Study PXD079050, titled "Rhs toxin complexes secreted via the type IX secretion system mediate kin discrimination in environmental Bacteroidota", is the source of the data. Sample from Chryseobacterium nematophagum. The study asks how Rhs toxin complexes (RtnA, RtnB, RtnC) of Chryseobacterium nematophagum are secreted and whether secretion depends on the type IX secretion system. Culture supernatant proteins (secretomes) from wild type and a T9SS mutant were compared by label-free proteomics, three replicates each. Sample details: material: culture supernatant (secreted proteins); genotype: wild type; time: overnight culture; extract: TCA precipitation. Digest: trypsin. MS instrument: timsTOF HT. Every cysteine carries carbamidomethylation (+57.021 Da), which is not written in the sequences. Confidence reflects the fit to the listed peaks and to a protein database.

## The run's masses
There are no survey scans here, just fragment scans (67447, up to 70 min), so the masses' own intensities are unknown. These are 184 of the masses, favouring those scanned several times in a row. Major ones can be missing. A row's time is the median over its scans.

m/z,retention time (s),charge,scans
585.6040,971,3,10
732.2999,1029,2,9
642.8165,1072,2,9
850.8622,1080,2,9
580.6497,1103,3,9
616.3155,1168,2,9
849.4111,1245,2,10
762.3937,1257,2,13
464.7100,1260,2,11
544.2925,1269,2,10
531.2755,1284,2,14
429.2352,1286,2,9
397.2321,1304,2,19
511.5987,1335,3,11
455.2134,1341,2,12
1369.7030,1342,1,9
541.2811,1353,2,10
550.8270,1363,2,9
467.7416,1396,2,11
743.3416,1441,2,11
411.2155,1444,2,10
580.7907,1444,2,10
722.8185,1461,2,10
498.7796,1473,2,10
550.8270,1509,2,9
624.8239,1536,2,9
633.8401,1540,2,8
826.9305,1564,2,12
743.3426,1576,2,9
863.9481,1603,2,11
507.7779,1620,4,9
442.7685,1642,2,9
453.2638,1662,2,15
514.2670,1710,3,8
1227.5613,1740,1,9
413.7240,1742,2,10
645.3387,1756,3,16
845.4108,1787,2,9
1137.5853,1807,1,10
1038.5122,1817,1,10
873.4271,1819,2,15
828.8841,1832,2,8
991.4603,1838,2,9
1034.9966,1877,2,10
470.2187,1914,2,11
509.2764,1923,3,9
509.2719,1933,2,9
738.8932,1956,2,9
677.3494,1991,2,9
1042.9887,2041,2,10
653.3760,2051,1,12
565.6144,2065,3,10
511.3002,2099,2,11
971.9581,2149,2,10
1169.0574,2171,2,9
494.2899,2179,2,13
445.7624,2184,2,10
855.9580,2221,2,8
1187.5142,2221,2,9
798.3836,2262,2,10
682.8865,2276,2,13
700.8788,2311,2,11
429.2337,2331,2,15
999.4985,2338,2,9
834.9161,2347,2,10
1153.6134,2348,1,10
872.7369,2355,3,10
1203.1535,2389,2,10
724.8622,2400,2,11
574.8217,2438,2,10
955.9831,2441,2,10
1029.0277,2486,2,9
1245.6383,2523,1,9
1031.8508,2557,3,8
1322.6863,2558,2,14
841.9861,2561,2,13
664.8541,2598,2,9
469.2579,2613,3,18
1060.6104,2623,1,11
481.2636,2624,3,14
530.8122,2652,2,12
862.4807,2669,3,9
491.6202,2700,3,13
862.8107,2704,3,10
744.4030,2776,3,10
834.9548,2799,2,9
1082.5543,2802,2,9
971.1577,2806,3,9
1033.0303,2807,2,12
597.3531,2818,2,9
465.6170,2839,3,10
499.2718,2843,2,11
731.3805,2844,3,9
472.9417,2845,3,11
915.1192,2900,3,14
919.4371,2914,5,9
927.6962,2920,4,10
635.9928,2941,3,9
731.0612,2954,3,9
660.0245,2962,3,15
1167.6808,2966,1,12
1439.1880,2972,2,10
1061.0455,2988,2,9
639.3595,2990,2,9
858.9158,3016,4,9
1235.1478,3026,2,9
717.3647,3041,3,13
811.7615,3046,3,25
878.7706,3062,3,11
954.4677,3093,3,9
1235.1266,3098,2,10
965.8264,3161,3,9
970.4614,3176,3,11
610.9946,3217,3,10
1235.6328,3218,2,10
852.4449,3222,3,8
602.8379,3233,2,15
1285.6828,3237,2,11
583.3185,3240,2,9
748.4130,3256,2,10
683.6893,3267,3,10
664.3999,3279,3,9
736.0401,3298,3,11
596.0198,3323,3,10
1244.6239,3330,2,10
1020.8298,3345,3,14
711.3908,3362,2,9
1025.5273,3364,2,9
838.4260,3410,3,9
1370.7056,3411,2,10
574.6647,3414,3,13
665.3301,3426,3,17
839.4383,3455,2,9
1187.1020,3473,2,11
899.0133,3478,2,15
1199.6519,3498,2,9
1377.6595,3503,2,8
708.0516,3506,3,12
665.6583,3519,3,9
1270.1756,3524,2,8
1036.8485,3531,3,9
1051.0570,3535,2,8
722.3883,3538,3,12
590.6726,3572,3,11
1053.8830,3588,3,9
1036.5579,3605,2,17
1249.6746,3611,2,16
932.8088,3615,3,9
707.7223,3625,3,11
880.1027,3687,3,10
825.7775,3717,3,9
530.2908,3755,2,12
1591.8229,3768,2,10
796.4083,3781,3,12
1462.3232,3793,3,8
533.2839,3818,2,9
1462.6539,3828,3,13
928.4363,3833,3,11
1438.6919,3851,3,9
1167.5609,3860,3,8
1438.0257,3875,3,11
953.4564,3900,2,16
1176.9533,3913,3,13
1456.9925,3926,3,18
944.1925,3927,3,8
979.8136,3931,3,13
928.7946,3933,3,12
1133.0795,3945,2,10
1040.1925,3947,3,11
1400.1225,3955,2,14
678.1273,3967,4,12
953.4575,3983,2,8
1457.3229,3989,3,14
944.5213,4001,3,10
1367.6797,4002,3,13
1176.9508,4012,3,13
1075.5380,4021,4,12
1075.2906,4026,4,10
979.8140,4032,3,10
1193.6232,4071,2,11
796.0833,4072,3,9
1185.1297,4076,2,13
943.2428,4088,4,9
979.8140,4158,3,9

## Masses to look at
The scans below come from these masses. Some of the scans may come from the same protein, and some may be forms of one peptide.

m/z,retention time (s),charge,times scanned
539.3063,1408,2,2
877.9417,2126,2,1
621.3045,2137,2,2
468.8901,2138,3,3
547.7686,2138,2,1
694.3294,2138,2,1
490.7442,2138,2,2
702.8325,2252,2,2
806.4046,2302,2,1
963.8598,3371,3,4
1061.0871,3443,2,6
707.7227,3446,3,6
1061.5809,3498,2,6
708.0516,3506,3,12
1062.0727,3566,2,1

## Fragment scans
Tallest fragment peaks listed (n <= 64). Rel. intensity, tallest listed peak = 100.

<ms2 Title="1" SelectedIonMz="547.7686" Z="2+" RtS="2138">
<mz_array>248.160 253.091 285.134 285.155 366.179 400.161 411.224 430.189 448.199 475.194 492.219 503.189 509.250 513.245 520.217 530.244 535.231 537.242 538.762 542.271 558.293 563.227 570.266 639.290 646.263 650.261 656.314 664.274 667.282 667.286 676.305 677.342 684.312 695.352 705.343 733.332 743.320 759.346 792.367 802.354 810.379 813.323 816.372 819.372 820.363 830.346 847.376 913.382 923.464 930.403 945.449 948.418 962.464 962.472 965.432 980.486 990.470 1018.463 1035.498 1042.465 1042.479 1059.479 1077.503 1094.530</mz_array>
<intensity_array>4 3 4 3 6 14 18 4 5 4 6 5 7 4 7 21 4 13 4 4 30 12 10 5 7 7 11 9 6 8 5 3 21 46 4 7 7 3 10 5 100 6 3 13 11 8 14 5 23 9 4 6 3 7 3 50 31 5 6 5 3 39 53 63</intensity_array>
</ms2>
Plausible peptides:
- NGIDHFYTK, 0.99
Peak identities:
810.379: y6
1094.530: p
980.486: y8
695.352: y5
558.293: y4
923.464: y7
684.312: b6
411.224: y3
400.161: internal DHF
847.376: b7
537.242: b5
563.227: internal DHFY
656.314: a6
792.367: y6-H2O
930.403: b8-H2O
830.346: b7-NH3
509.250: a5
962.472: y8-H2O
520.217: b5-NH3
948.418: b8
366.179: internal IDH
667.282: b6-NH3
448.199: internal HFY
538.762: p-H2O^2+
513.245: internal IDHF
248.160: y2
285.134: internal HF
677.342: y5-H2O
285.155: b3

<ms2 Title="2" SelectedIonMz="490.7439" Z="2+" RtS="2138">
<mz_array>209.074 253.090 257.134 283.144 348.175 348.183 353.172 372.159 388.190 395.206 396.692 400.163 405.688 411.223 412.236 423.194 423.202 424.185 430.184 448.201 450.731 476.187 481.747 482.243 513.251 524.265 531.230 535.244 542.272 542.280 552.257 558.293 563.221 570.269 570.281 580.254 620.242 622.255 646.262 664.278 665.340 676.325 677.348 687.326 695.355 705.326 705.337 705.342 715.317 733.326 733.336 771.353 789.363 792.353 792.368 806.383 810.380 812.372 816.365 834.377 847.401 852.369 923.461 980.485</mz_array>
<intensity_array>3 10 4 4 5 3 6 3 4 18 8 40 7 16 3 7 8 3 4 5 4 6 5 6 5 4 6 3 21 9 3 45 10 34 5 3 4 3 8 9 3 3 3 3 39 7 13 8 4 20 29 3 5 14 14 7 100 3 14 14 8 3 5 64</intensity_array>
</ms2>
Relative to scan 1, this peptide measures about 114.05 Da lighter. Recurring here: that scan's y3, y4, y5, y6 and y7. Shifted by that mass: scan 1's b5 to 423.202 (b4 here), b6 to 570.269 (b5 here), b7 to 733.326 (b6 here), b8 to 834.377 (b7 here).
Plausible peptides:
- GIDHFYTK, 0.99
Peak identities:
810.380: y6
980.485: p
558.293: y4
400.163: internal DHF
695.355: y5
570.269: b5
542.272: a5
733.326: b6
395.206: a4
411.223: y3
792.368: y6-H2O
834.377: b7
816.365: b7-H2O
705.337: a6
423.202: b4
396.692: y6-H2O^2+
806.383: a7
405.688: y6^2+
481.747: p-H2O^2+
923.461: y7
448.201: internal HFY
715.317: b6-H2O
552.257: b5-H2O
677.348: y5-H2O
348.183: y5^2+

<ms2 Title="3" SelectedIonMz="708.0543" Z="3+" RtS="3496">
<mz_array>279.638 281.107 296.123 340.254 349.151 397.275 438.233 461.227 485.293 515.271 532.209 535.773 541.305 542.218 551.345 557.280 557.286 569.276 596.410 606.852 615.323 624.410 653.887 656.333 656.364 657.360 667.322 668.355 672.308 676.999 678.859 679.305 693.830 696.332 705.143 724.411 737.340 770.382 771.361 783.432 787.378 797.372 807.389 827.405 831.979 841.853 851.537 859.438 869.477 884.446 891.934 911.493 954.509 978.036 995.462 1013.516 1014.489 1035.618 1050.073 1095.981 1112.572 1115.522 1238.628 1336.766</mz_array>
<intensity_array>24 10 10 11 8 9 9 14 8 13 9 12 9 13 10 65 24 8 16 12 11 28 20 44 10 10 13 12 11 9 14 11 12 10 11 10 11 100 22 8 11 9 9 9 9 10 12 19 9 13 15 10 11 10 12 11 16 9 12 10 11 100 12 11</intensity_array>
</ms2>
Plausible peptides:
- IIILGNLGGSNWIN[Deamidated]VPNNGR, 0.70
- IIILGNLGGSN[Deamidated]WINVPNNGR, 0.05
- none of these, 0.25
Localization is not certain.
Peak identities (first sequence):
557.280: y5
656.333: y6
624.410: b6
771.361: y7
596.410: a6
891.934: y17^2+
884.446: y8
851.537: b9
535.773: y9^2+
340.254: b3

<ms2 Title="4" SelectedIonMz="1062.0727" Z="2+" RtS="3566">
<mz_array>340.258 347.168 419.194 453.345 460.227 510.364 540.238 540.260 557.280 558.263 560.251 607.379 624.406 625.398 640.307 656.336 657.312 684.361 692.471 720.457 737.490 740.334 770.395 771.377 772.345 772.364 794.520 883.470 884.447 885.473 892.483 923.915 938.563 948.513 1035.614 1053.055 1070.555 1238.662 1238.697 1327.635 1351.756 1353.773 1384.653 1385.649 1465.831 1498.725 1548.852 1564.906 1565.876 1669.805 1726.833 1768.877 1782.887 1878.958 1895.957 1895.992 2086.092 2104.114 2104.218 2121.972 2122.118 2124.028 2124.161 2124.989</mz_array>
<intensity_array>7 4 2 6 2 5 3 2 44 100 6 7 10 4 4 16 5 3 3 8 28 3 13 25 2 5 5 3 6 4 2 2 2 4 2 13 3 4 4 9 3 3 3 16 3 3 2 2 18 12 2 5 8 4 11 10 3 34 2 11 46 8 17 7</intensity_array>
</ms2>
Plausible peptides:
- IIILGNLGGSNWIN[Deamidated]VPNNGR with an M+1 precursor, 0.80
- IIILGNLGGSNWINVPNN[Deamidated]GR with an M+1 precursor, 0.10
Peak identities (first sequence):
557.280: y5
737.490: b7
771.377: y7
1565.876: b15
1385.649: y13
656.336: y6
1053.055: p-NH3^2+
1669.805: y16
1895.957: y18
624.406: b6
720.457: b7-NH3
1782.887: y17
607.379: b6-NH3
340.258: b3
884.447: y8
453.345: b4
510.364: b5
794.520: b8
1238.697: b12
1878.958: y18-NH3
1498.725: y14
1351.756: b13
1070.555: y9
938.563: b10
540.260: y5-NH3
1548.852: b15-NH3
460.227: y4

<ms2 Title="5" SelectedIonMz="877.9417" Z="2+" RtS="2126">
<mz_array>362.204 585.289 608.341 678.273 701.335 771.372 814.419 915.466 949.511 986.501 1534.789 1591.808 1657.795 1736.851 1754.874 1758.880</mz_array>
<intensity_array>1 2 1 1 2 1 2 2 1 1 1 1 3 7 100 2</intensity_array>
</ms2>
Plausible peptides:
- YGGGDLDKNLNFVNTK, 0.90
Peak identities:
1754.874: p
362.204: y3
678.273: b7
1591.808: y15
1534.789: y14
949.511: y8
608.341: y5

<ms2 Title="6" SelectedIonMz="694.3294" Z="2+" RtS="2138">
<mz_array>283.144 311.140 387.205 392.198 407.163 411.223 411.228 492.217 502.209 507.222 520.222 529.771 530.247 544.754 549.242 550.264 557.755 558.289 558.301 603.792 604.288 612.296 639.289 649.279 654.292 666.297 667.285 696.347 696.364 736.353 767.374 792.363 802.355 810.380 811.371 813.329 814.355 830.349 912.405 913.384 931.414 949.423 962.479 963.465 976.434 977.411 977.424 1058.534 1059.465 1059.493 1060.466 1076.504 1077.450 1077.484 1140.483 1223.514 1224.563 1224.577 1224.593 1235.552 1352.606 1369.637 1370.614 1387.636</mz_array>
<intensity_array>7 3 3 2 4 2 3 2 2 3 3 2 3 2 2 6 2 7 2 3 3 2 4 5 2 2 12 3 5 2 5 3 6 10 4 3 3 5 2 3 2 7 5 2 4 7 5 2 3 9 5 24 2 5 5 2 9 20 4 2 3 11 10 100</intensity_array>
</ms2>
Plausible peptides:
- YFN[Ammonia-loss]GIDHFYTK, 0.35
- none of these, 0.65
Peak identities:
1387.636: p
810.380: y6
1224.563: y10
1059.493: y9-H2O
558.289: y4
283.144: a2
977.411: b8
949.423: a8
802.355: a7
962.479: y8-H2O
1077.484: y9
1060.466: y9-NH3
1140.483: b9
830.349: b7
407.163: b7-NH3^2+
792.363: y6-H2O
530.247: y9-H2O^2+
603.792: y10-H2O^2+
813.329: b7-NH3
311.140: b2
411.223: y3
1223.514: b10-H2O
549.242: internal HFYT
963.465: y8-NH3

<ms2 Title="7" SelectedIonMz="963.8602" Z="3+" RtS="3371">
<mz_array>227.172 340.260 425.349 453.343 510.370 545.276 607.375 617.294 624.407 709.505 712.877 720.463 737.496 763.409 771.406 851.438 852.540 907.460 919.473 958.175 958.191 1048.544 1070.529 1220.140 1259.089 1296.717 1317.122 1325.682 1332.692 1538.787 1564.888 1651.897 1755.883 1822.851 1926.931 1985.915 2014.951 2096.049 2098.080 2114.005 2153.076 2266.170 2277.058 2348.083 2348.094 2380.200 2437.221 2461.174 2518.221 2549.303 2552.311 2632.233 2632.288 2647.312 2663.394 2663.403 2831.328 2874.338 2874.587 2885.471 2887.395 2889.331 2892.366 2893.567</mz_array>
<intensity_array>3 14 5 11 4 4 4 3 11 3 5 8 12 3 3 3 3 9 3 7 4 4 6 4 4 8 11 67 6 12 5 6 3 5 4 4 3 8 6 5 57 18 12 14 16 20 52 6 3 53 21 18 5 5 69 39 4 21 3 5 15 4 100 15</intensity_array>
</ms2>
Plausible peptides:
- IIILGNLGGSNWINVPNN[Deamidated]GRVEVGPTGK, 0.30
- IIILGNLGGSNWINVPN[Deamidated]NGRVEVGPTGK, 0.10
- none of these, 0.60
Localization is not certain.
Peak identities (first sequence):
2663.394: y26
1325.682: y13
2153.076: y21
2437.221: y24
2380.200: y23
2266.170: y22
340.260: b3
737.496: b7
1538.787: y15
624.407: b6
453.343: b4
2096.049: y20
720.463: b7-NH3
958.175: p-NH3^3+
1651.897: y16
712.877: y14^2+
425.349: a4
1564.888: b15
1048.544: y20^2+
607.375: b6-NH3
510.370: b5
919.473: y17^2+
227.172: b2

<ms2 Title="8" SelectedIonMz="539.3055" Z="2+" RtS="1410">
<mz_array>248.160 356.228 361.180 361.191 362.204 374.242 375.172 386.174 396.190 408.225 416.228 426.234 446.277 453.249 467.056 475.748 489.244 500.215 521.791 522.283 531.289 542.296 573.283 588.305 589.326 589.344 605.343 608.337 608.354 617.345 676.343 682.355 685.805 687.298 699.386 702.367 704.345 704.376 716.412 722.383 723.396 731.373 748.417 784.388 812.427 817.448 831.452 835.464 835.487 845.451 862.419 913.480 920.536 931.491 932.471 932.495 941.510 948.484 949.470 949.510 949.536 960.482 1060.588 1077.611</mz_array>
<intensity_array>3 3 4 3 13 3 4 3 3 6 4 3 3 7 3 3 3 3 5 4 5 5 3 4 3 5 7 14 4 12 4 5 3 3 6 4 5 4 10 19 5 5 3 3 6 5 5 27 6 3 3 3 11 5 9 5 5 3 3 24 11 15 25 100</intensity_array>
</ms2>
Relative to scan 5, the neutral mass is about 677.27 Da lighter. Shared peaks include scan 5's y3, y5 and y8.
Plausible peptides:
- KNLNFVNTK, 0.99
Peak identities:
1077.611: p
835.464: y7
949.510: y8
722.383: y6
608.337: y5
362.204: y3
617.345: b5
716.412: b6
453.249: b4-NH3
812.427: b7-H2O
699.386: b6-NH3
932.495: y8-NH3
931.491: b8
589.344: a5
817.448: y7-H2O
704.376: y6-H2O
248.160: y2
913.480: b8-H2O
489.244: internal NLNF
356.228: b3

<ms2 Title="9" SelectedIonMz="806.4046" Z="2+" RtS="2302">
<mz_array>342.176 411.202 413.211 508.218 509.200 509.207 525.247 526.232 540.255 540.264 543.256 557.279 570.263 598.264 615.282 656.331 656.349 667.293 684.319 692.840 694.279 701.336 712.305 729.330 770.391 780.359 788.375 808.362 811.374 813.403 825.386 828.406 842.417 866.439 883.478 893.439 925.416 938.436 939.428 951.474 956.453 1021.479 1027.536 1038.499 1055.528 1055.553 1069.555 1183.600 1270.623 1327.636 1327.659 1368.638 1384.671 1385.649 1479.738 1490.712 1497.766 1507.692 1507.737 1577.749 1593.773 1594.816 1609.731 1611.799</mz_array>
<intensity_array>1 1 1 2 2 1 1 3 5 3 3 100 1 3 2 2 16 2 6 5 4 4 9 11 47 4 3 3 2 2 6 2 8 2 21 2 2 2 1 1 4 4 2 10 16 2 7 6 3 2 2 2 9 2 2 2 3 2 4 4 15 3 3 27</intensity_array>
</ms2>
Plausible peptides:
- NLGGSNWINVPNNGR, 0.99
Peak identities:
557.279: y5
770.391: y7
1611.799: p
883.478: y8
1055.528: b10
656.349: y6
729.330: b7
1038.499: b10-NH3
712.305: b7-NH3
1384.671: y13
842.417: b8
1069.555: y9
825.386: b8-NH3
684.319: y13-NH3^2+
1183.600: y10
540.255: y5-NH3
692.840: y13^2+
701.336: a7
956.453: b9
543.256: b6
1497.766: y14
526.232: b6-NH3
1270.623: y11
1327.659: y12
1479.738: y14-H2O
866.439: y8-NH3
1027.536: a10
939.428: b9-NH3
342.176: b4
411.202: b5-H2O
525.247: b6-H2O

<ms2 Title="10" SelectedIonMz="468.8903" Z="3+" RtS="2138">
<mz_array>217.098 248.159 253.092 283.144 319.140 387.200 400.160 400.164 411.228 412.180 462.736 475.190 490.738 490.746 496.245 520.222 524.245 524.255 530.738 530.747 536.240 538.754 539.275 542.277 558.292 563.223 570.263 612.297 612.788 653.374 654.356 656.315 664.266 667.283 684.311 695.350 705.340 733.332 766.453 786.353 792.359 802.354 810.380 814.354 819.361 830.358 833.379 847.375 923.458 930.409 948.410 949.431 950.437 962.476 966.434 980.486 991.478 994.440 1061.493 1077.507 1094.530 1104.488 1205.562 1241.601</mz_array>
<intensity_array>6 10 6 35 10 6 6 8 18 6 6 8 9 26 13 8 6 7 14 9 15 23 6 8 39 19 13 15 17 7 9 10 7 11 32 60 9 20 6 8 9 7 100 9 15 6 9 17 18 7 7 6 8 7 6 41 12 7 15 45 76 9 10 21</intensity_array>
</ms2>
Relative to scan 1, the neutral mass is about 310.13 Da heavier. Recurring here: that scan's y2, y3, y4, y5, y6, y7 and y8. Moved by the same mass: that scan's b5 to 847.375 (b7 here), b6 to 994.440 (b8 here).
Plausible peptides:
- YFNGIDHFYTK, 0.99
Peak identities:
810.380: y6
1094.530: y9
695.350: y5
1077.507: y9-NH3
980.486: y8
558.292: y4
283.144: a2
490.746: y8^2+
538.754: y9-H2O^2+
1241.601: y10
563.223: internal DHFY
923.458: y7
411.228: y3
612.788: y10-NH3^2+
847.375: b7
612.297: y10-H2O^2+
319.140: internal FNG
248.159: y2
792.359: y6-H2O
400.164: internal DHF
962.476: y8-H2O
994.440: b8
830.358: b7-NH3
253.092: internal DH

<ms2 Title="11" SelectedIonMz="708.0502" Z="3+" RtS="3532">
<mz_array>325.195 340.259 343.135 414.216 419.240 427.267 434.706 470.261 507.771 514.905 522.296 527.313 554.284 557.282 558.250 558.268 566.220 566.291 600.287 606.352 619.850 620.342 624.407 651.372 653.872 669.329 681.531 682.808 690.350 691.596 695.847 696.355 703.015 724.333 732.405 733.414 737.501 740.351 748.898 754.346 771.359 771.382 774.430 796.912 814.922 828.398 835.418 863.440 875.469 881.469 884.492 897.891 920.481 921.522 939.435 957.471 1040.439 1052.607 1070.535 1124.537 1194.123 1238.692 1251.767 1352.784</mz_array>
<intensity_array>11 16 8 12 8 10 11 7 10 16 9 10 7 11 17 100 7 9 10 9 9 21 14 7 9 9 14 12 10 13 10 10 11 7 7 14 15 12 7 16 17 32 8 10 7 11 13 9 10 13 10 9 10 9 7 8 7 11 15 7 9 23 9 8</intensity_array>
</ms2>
Plausible peptides:
- IIILGNLGGSNWINVPNN[Deamidated]GR, 0.70
- IIILGNLGGSNWINVPN[Deamidated]NGR, 0.15
Localization is not certain.
Peak identities (first sequence):
558.268: y5
771.382: y7
1238.692: b12
754.346: y7-NH3
340.259: b3
1070.535: y9
737.501: b7
624.407: b6
835.418: y16^2+
414.216: internal NWI
1052.607: b11

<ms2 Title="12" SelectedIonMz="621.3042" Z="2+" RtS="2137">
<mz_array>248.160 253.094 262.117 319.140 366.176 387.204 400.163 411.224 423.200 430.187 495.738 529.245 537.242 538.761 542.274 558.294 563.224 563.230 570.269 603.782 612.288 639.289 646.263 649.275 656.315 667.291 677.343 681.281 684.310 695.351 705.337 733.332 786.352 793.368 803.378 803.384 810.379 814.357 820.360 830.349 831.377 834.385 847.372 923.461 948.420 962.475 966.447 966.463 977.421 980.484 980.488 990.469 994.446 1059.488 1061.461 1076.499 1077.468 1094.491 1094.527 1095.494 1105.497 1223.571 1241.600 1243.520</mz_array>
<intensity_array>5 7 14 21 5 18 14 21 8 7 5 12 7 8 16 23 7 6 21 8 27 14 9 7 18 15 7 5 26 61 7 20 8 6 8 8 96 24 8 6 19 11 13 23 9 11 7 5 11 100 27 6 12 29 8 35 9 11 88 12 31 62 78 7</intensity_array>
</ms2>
Compared with scan 1, the neutral mass is about 147.07 Da heavier. The peaks in common include scan 1's y2, y3, y4, y5, y6, y7 and y8. Moved by the same mass: that scan's b5 to 684.310 (b6 here), b6 to 831.377 (b7 here), b7 to 994.446 (b8 here), b8 to 1095.494 (b9 here).
Plausible peptides:
- FNGIDHFYTK, 0.99
Peak identities:
980.484: y8
810.379: y6
1094.527: y9
1241.600: p
695.351: y5
684.310: b6
814.357: b7-NH3
558.294: y4
923.461: y7
411.224: y3
319.140: b3
831.377: b7
656.315: a6
400.163: internal DHF
262.117: b2
529.245: b5-H2O
1095.494: b9
994.446: b8
962.475: y8-H2O
977.421: b8-NH3
423.200: internal GIDH
538.761: y9-H2O^2+
803.384: a7
966.447: a8
253.094: internal DH
677.343: y5-H2O
563.224: internal DHFY
248.160: y2
366.176: internal IDH

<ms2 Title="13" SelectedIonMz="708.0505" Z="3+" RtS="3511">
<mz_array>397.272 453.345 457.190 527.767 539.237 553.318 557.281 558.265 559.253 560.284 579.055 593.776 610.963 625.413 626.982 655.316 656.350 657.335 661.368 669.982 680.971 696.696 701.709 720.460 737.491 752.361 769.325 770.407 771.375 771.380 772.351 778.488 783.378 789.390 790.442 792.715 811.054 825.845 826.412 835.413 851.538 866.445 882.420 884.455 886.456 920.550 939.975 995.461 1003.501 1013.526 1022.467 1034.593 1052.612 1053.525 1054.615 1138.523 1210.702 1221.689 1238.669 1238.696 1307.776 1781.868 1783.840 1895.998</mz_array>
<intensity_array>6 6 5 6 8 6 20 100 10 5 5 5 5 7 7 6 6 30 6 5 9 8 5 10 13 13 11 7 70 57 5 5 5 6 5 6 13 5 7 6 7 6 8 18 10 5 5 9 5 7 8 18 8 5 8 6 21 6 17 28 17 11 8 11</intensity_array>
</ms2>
Plausible peptides:
- IIILGNLGGSNWINVPNN[Deamidated]GR, 0.30
- IIILGNLGGSNWINVPN[Deamidated]NGR, 0.05
- none of these, 0.65
Localization is not certain.
Peak identities (first sequence):
558.265: y5
771.375: y7
657.335: y6
1238.696: b12
1210.702: a12
1034.593: b11-H2O
884.455: y8
737.491: b7
1895.998: y18
720.460: b7-NH3
1052.612: b11
826.412: y16-H2O^2+
851.538: b9
453.345: b4
835.413: y16^2+
1053.525: y9-NH3
939.975: y18-NH3^2+
920.550: b10-H2O

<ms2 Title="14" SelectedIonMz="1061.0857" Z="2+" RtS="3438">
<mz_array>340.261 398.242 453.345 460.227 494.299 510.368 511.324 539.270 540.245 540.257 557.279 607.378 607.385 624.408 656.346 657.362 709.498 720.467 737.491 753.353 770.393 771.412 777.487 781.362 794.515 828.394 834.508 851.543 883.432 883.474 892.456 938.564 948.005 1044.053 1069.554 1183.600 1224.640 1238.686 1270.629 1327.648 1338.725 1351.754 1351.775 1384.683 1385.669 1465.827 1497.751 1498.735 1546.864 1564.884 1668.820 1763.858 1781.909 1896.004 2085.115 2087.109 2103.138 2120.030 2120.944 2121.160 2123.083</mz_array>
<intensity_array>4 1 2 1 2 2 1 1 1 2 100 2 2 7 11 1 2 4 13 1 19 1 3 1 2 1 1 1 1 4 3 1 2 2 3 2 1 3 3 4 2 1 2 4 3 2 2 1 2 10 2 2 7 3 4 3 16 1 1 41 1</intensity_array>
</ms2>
Against scan 9, the neutral mass is about 509.36 Da heavier. Recurring here: scan 9's y7, y8, y9, y10, y11, y12, y13 and y14. Moved by the same mass: that scan's b4 to 851.543 (b9 here), b7 to 1238.686 (b12 here), b8 to 1351.775 (b13 here), b9 to 1465.827 (b14 here), b10 to 1564.884 (b15 here).
Plausible peptides:
- IIILGNLGGSNWINVPNNGR, 0.99
Peak identities:
557.279: y5
2121.160: p
770.393: y7
737.491: b7
656.346: y6
1564.884: b15
1781.909: y17
624.408: b6
883.474: y8
720.467: b7-NH3
1327.648: y12
340.261: b3
1384.683: y13
1069.554: y9
777.487: b8-NH3
1270.629: y11
1238.686: b12
948.005: y18^2+
794.515: b8
607.385: b6-NH3
1497.751: y14
1183.600: y10
709.498: a7
510.368: b5
1668.820: y16
1351.775: b13
1546.864: b15-H2O
540.257: y5-NH3
453.345: b4
1465.827: b14
851.543: b9
398.242: internal ILGN
938.564: b10
834.508: b9-NH3
460.227: y4

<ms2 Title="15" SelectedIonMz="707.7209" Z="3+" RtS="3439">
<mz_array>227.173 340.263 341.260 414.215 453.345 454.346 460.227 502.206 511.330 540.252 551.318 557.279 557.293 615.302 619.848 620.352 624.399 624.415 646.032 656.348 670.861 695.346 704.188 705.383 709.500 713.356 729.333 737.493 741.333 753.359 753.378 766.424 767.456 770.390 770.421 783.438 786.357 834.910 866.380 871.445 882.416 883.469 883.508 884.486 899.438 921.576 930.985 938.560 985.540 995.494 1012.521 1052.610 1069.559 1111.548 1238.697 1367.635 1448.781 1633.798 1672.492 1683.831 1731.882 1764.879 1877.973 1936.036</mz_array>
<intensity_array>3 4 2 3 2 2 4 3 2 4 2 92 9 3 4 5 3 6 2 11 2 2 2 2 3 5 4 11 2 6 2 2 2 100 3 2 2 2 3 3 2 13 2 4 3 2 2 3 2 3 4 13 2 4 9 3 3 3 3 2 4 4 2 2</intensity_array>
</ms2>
Same neutral mass as scan 14, in a different charge state and at about the same time. The peaks in common include that scan's b10, b12, y4, y5, y6, y7, y8 and y9.
Plausible peptides:
- IIILGNLGGSNWINVPNNGR, 0.99
Peak identities:
770.390: y7
557.279: y5
1052.610: b11
883.469: y8
656.348: y6
737.493: b7
1238.697: b12
753.359: y7-NH3
624.415: b6
1764.879: y17-NH3
340.263: b3
460.227: y4
540.252: y5-NH3
1367.635: y13-NH3
414.215: internal NWI
1448.781: b14-NH3
938.560: b10
709.500: a7
227.173: b2
1069.559: y9
834.910: y16^2+
453.345: b4
1877.973: y18-NH3

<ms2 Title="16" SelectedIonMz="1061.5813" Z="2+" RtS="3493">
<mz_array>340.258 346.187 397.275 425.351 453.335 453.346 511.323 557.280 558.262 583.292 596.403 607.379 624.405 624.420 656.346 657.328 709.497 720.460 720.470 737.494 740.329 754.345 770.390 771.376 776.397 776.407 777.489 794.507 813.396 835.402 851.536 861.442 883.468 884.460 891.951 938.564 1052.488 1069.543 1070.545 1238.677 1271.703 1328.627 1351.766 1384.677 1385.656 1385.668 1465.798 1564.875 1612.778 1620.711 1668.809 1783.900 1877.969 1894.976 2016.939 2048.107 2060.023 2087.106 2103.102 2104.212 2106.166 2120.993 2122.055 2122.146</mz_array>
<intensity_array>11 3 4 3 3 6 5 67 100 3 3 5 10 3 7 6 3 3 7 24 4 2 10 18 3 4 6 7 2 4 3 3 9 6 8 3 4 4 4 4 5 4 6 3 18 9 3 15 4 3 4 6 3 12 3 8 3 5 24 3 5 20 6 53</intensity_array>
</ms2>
Against scan 14, this peptide measures about 0.99 Da heavier. Shared peaks include that scan's b7, b8, b9, b10, b12, b13, b14 and b15. Moved by the same mass: scan 14's y5 to 558.262, y6 to 657.328, y7 to 771.376, y8 to 884.460, y9 to 1070.545.
Plausible peptides:
- IIILGNLGGSNWINVPNN[Deamidated]GR, 0.55
- IIILGNLGGSNWINVPN[Deamidated]NGR, 0.40
Localization is not certain.
Peak identities (first sequence):
558.262: y5
737.494: b7
771.376: y7
1385.656: y13
1564.875: b15
340.258: b3
624.405: b6
891.951: y17^2+
794.507: b8
720.470: b7-NH3
884.460: y8
777.489: b8-NH3
453.346: b4
1351.766: b13
657.328: y6
607.379: b6-NH3
1238.677: b12
1070.545: y9
835.402: y16^2+
1328.627: y12
1612.778: y15
938.564: b10
709.497: a7
1877.969: y18-H2O
851.536: b9
1465.798: b14
754.345: y7-NH3

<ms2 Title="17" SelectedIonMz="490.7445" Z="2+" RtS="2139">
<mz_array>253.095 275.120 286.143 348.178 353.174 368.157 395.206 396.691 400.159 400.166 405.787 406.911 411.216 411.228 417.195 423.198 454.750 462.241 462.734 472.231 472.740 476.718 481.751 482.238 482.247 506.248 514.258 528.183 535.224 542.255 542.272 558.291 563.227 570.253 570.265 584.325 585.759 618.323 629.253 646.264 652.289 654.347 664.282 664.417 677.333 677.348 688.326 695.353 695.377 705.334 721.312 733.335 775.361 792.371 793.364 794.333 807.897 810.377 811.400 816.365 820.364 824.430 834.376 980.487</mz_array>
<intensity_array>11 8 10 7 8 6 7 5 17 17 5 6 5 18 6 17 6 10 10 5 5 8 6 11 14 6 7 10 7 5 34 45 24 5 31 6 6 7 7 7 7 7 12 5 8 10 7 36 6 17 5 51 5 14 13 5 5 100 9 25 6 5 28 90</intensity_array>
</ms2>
The same precursor as scan 2 and at about the same time. The peaks in common include scan 2's b5, b6, b7, y3, y4, y5, y5^2+ and y6.
Plausible peptides:
- GIDHFYTK, 0.99
Peak identities:
810.377: y6
980.487: p
733.335: b6
558.291: y4
695.353: y5
542.272: a5
570.265: b5
834.376: b7
816.365: b7-H2O
563.227: internal DHFY
411.228: y3
400.159: internal DHF
423.198: b4
705.334: a6
792.371: y6-H2O
793.364: y6-NH3
482.238: p-NH3^2+
253.095: internal DH
462.241: y7^2+
286.143: b3
677.333: y5-H2O
348.178: y5^2+
395.206: a4
396.691: y6-H2O^2+

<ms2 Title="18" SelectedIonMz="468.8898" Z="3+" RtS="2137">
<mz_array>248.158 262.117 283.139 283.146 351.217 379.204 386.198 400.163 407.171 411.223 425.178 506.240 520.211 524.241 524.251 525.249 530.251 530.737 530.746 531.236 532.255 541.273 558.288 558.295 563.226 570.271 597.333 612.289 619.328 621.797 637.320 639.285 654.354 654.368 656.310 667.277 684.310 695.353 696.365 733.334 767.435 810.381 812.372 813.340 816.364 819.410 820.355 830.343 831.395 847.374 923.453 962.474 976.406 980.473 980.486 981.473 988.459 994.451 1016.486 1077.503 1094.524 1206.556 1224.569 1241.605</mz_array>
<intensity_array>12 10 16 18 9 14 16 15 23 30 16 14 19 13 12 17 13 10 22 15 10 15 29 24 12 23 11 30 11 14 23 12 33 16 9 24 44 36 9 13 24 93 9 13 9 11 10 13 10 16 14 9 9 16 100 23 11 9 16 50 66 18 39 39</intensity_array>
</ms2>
The same precursor as scan 10 and at about the same time. Shared peaks include that scan's y3, y4, y5, y6, y7, y8, y9 and y10.
Plausible peptides:
- YFNGIDHFYTK, 0.99
Peak identities:
980.486: y8
810.381: y6
1094.524: y9
1077.503: y9-NH3
1241.605: y10
1224.569: y10-NH3
695.353: y5
411.223: y3
612.289: y10-H2O^2+
558.295: y4
407.171: b3-H2O
283.146: a2
847.374: b7
425.178: b3
541.273: y4-NH3
400.163: internal DHF
923.453: y7
830.343: b7-NH3
248.158: y2
563.226: internal DHFY
262.117: internal FN
994.451: b8
962.474: y8-H2O

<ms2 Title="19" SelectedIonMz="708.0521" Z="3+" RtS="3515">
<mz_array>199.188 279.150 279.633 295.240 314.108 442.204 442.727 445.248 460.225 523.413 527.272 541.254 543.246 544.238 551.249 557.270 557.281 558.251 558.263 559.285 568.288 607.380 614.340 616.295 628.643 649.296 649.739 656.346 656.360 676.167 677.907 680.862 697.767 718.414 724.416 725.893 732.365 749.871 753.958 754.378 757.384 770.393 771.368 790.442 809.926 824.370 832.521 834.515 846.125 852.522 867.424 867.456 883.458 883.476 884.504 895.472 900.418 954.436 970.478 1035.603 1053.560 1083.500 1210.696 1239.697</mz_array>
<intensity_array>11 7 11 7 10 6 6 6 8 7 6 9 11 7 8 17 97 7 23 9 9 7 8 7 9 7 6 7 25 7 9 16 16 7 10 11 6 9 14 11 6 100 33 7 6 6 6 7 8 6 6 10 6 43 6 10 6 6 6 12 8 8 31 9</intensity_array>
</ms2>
Relative to scan 14, this peptide measures about 0.98 Da heavier. The peaks in common include that scan's y4, y5, y6, y7 and y8. Moved by the same mass: that scan's b9 to 852.522.
Plausible peptides:
- IIILGN[Deamidated]LGGSNWINVPNNGR, 0.55
- IIILGNLGGSN[Deamidated]WINVPNNGR, 0.20
- none of these, 0.25
Localization is not certain.
Peak identities (first sequence):
770.393: y7
557.281: y5
883.476: y8
460.225: y4
656.346: y6
834.515: b9-H2O
607.380: b6-H2O
852.522: b9

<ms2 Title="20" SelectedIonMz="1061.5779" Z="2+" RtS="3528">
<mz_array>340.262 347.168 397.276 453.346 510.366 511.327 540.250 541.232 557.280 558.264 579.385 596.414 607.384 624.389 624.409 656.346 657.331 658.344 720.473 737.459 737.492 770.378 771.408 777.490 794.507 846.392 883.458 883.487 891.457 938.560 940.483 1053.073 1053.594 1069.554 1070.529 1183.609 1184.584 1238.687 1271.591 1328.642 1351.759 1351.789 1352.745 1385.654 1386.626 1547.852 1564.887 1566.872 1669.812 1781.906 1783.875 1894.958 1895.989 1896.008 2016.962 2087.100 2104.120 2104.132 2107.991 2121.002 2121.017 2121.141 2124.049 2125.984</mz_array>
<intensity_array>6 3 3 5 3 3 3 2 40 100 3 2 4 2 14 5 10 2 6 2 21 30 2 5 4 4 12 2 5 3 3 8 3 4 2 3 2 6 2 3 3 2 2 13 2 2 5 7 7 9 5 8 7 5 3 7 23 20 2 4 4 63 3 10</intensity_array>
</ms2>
Against scan 14, this peptide measures about 0.98 Da heavier. Shared peaks include that scan's b5, b6, b7, b8, b10, b12, b13 and b15. Moved by the same mass: scan 14's y5 to 558.264, y6 to 657.331, y9 to 1070.529, y10 to 1184.584, y11 to 1271.591.
Plausible peptides:
- IIILGNLGGSNWINVPNN[Deamidated]GR, 0.65
- IIILGNLGGSN[Deamidated]WINVPNNGR, 0.30
Localization is not certain.
Peak identities (first sequence):
558.264: y5
737.492: b7
624.409: b6
1385.654: y13
657.331: y6
1053.073: p-NH3^2+
1669.812: y16
1895.989: y18
1238.687: b12
340.262: b3
720.473: b7-NH3
453.346: b4
1564.887: b15
777.490: b8-NH3
794.507: b8
607.384: b6-NH3
510.366: b5
938.560: b10
1351.759: b13
1328.642: y12
347.168: y3
1184.584: y10
1070.529: y9
541.232: y5-NH3
1271.591: y11
1547.852: b15-NH3
596.414: a6

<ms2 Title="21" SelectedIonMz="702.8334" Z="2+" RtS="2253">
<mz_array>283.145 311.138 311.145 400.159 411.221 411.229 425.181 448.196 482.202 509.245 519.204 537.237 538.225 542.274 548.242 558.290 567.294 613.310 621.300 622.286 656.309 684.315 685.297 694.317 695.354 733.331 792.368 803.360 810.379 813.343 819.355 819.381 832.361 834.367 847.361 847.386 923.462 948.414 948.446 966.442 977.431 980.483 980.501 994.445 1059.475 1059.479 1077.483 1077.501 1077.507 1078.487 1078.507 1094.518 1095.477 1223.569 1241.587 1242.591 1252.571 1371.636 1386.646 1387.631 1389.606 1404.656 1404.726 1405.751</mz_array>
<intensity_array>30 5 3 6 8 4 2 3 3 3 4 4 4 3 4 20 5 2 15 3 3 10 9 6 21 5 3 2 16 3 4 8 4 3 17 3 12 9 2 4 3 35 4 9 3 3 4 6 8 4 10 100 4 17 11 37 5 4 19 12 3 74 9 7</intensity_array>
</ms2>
Same neutral mass as scan 10, in a different charge state, but 2 min later. The peaks in common include scan 10's y3, y4, y5, y6, y7, y8, y9 and y10.
Plausible peptides:
- YFNGIDHFYTK, 0.98
Peak identities:
1094.518: y9
1404.656: p
980.483: y8
283.145: a2
695.354: y5
558.290: y4
1223.569: y10-H2O
810.379: y6
621.300: y10^2+
923.462: y7
1241.587: y10
994.445: b8
819.381: a7
411.221: y3
694.317: p-NH3^2+
1077.501: y9-NH3
400.159: internal DHF
311.138: b2
966.442: a8
847.386: b7
482.202: b4
977.431: b8-NH3
448.196: internal HFY
792.368: y6-H2O
425.181: b3

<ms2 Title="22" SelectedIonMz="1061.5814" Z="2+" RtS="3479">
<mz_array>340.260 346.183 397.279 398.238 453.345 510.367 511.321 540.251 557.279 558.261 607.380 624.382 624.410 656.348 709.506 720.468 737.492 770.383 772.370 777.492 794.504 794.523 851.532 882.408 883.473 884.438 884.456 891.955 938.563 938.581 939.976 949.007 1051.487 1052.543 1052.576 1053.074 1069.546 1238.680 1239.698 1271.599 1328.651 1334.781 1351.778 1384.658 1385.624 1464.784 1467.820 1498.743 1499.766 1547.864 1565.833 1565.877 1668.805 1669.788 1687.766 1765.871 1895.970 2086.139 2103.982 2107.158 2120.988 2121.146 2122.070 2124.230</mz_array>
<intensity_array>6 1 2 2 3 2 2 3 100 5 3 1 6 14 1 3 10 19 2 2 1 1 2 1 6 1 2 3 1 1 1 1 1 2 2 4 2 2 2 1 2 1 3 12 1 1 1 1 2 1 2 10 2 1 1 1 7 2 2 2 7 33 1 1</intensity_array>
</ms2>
Compared with scan 14, this peptide measures about 0.99 Da heavier. Recurring here: scan 14's b8, b9, b10, y5, y6, y7, y8 and y9. Shifted by that mass: scan 14's b15 to 1565.877, y11 to 1271.599, y12 to 1328.651, y14 to 1498.743, y16 to 1669.788.
Plausible peptides:
- IIILGNLGGSN[Deamidated]WINVPNNGR, 0.95
Peak identities:
557.279: y5
770.383: y7
656.348: y6
737.492: b7
1565.877: b15
1895.970: y18
883.473: y8
624.410: b6
340.260: b3
1053.074: p-NH3^2+
540.251: y5-NH3
453.345: b4
720.468: b7-NH3
607.380: b6-NH3
891.955: y17^2+
1328.651: y12
1052.576: p-H2O^2+
1069.546: y9
1052.543: y9-NH3
398.238: internal ILGN
777.492: b8-NH3
510.367: b5
397.279: internal IILG
851.532: b9
1547.864: b15-H2O
1498.743: y14
1271.599: y11
939.976: y18-NH3^2+
1765.871: y17-NH3
938.563: b10
794.504: b8
1669.788: y16
346.183: y3

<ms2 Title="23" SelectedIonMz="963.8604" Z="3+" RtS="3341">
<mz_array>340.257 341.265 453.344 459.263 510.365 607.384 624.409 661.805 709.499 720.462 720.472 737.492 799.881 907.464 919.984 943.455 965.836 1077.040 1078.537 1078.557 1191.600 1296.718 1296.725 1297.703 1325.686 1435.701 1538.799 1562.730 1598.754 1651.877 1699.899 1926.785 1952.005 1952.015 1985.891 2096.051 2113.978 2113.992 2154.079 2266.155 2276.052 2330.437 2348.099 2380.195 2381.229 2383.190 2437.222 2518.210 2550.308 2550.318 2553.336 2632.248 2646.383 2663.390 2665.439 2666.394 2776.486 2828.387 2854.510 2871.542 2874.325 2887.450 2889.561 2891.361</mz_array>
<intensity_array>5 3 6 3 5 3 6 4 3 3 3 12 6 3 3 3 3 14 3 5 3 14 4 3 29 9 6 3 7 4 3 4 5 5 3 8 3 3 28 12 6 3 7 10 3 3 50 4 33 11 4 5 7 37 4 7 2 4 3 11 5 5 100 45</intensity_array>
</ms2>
Compared with scan 22, this peptide measures about 767.41 Da heavier. Shared peaks include that scan's b3, b4, b5, b6 and b7. Moved by the same mass: that scan's y12 to 2096.051 (y20 here), y14 to 2266.155 (y22 here), y16 to 2437.222 (y24 here), y18 to 2663.390 (y26 here).
Plausible peptides:
- IIILGNLGGSNWINVPNN[Deamidated]GRVEVGPTGK, 0.60
- IIILGNLGGSNWINVPN[Deamidated]NGRVEVGPTGK, 0.15
- none of these, 0.25
Localization is not certain.
Peak identities (first sequence):
2889.561: p
2437.222: y24
2663.390: y26
2550.308: y25
1325.686: y13
1077.040: y21^2+
737.492: b7
2266.155: y22
2380.195: y23
2096.051: y20
2646.383: y26-NH3
1538.799: y15
453.344: b4
624.409: b6
1952.005: y18
340.257: b3
510.365: b5
1651.877: y16
720.462: b7-NH3
607.384: b6-NH3
709.499: a7
2776.486: y27

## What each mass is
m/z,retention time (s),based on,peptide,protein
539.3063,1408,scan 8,KNLNFVNTK,Uncharacterized protein (A0A3M7LFH3)
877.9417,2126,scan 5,YGGGDLDKNLNFVNTK,Uncharacterized protein (A0A3M7LFH3)
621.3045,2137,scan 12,FNGIDHFYTK,MACPF domain-containing protein (A0A3M7LDU7)
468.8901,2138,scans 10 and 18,YFNGIDHFYTK,MACPF domain-containing protein (A0A3M7LDU7)
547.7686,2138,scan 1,NGIDHFYTK,MACPF domain-containing protein (A0A3M7LDU7)
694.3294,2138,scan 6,YFN[Ammonia-loss]GIDHFYTK (only a guess),"MACPF domain-containing protein (A0A3M7LDU7), if the peptide is right"
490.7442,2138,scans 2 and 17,GIDHFYTK,MACPF domain-containing protein (A0A3M7LDU7)
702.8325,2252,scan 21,YFNGIDHFYTK,MACPF domain-containing protein (A0A3M7LDU7)
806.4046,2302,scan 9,NLGGSNWINVPNNGR,Uncharacterized protein (A0A3M7LFH3)
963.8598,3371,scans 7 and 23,IIILGNLGGSNWINVPNN[Deamidated]GRVEVGPTGK (uncertain),"Uncharacterized protein (A0A3M7LFH3), if the peptide is right"
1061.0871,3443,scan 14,IIILGNLGGSNWINVPNNGR,Uncharacterized protein (A0A3M7LFH3)
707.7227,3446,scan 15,IIILGNLGGSNWINVPNNGR,Uncharacterized protein (A0A3M7LFH3)
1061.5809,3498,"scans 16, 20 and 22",IIILGNLGGSN[Deamidated]WINVPNNGR,Uncharacterized protein (A0A3M7LFH3)
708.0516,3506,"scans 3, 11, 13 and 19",IIILGNLGGSNWINVPNN[Deamidated]GR (site uncertain),Uncharacterized protein (A0A3M7LFH3)
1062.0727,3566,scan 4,IIILGNLGGSNWIN[Deamidated]VPNNGR with an M+1 precursor (uncertain),Uncharacterized protein (A0A3M7LFH3)

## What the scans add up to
- Scans 1, 2, 10, 12, 17, 18 and 21: 4 peptides of MACPF domain-containing protein (D1632_02700, A0A3M7LDU7). These scans cover residues 391-401 of its 460 residues. Scan 6 may belong here too.
- Scans 4, 5, 8, 9, 11, 14, 15, 16, 20 and 22: 4 peptides of Uncharacterized protein (D1632_05035, A0A3M7LFH3). These scans cover residues 100-115 and 183-202 of its 733 residues. Scans 3, 7, 13, 19 and 23 may belong here too.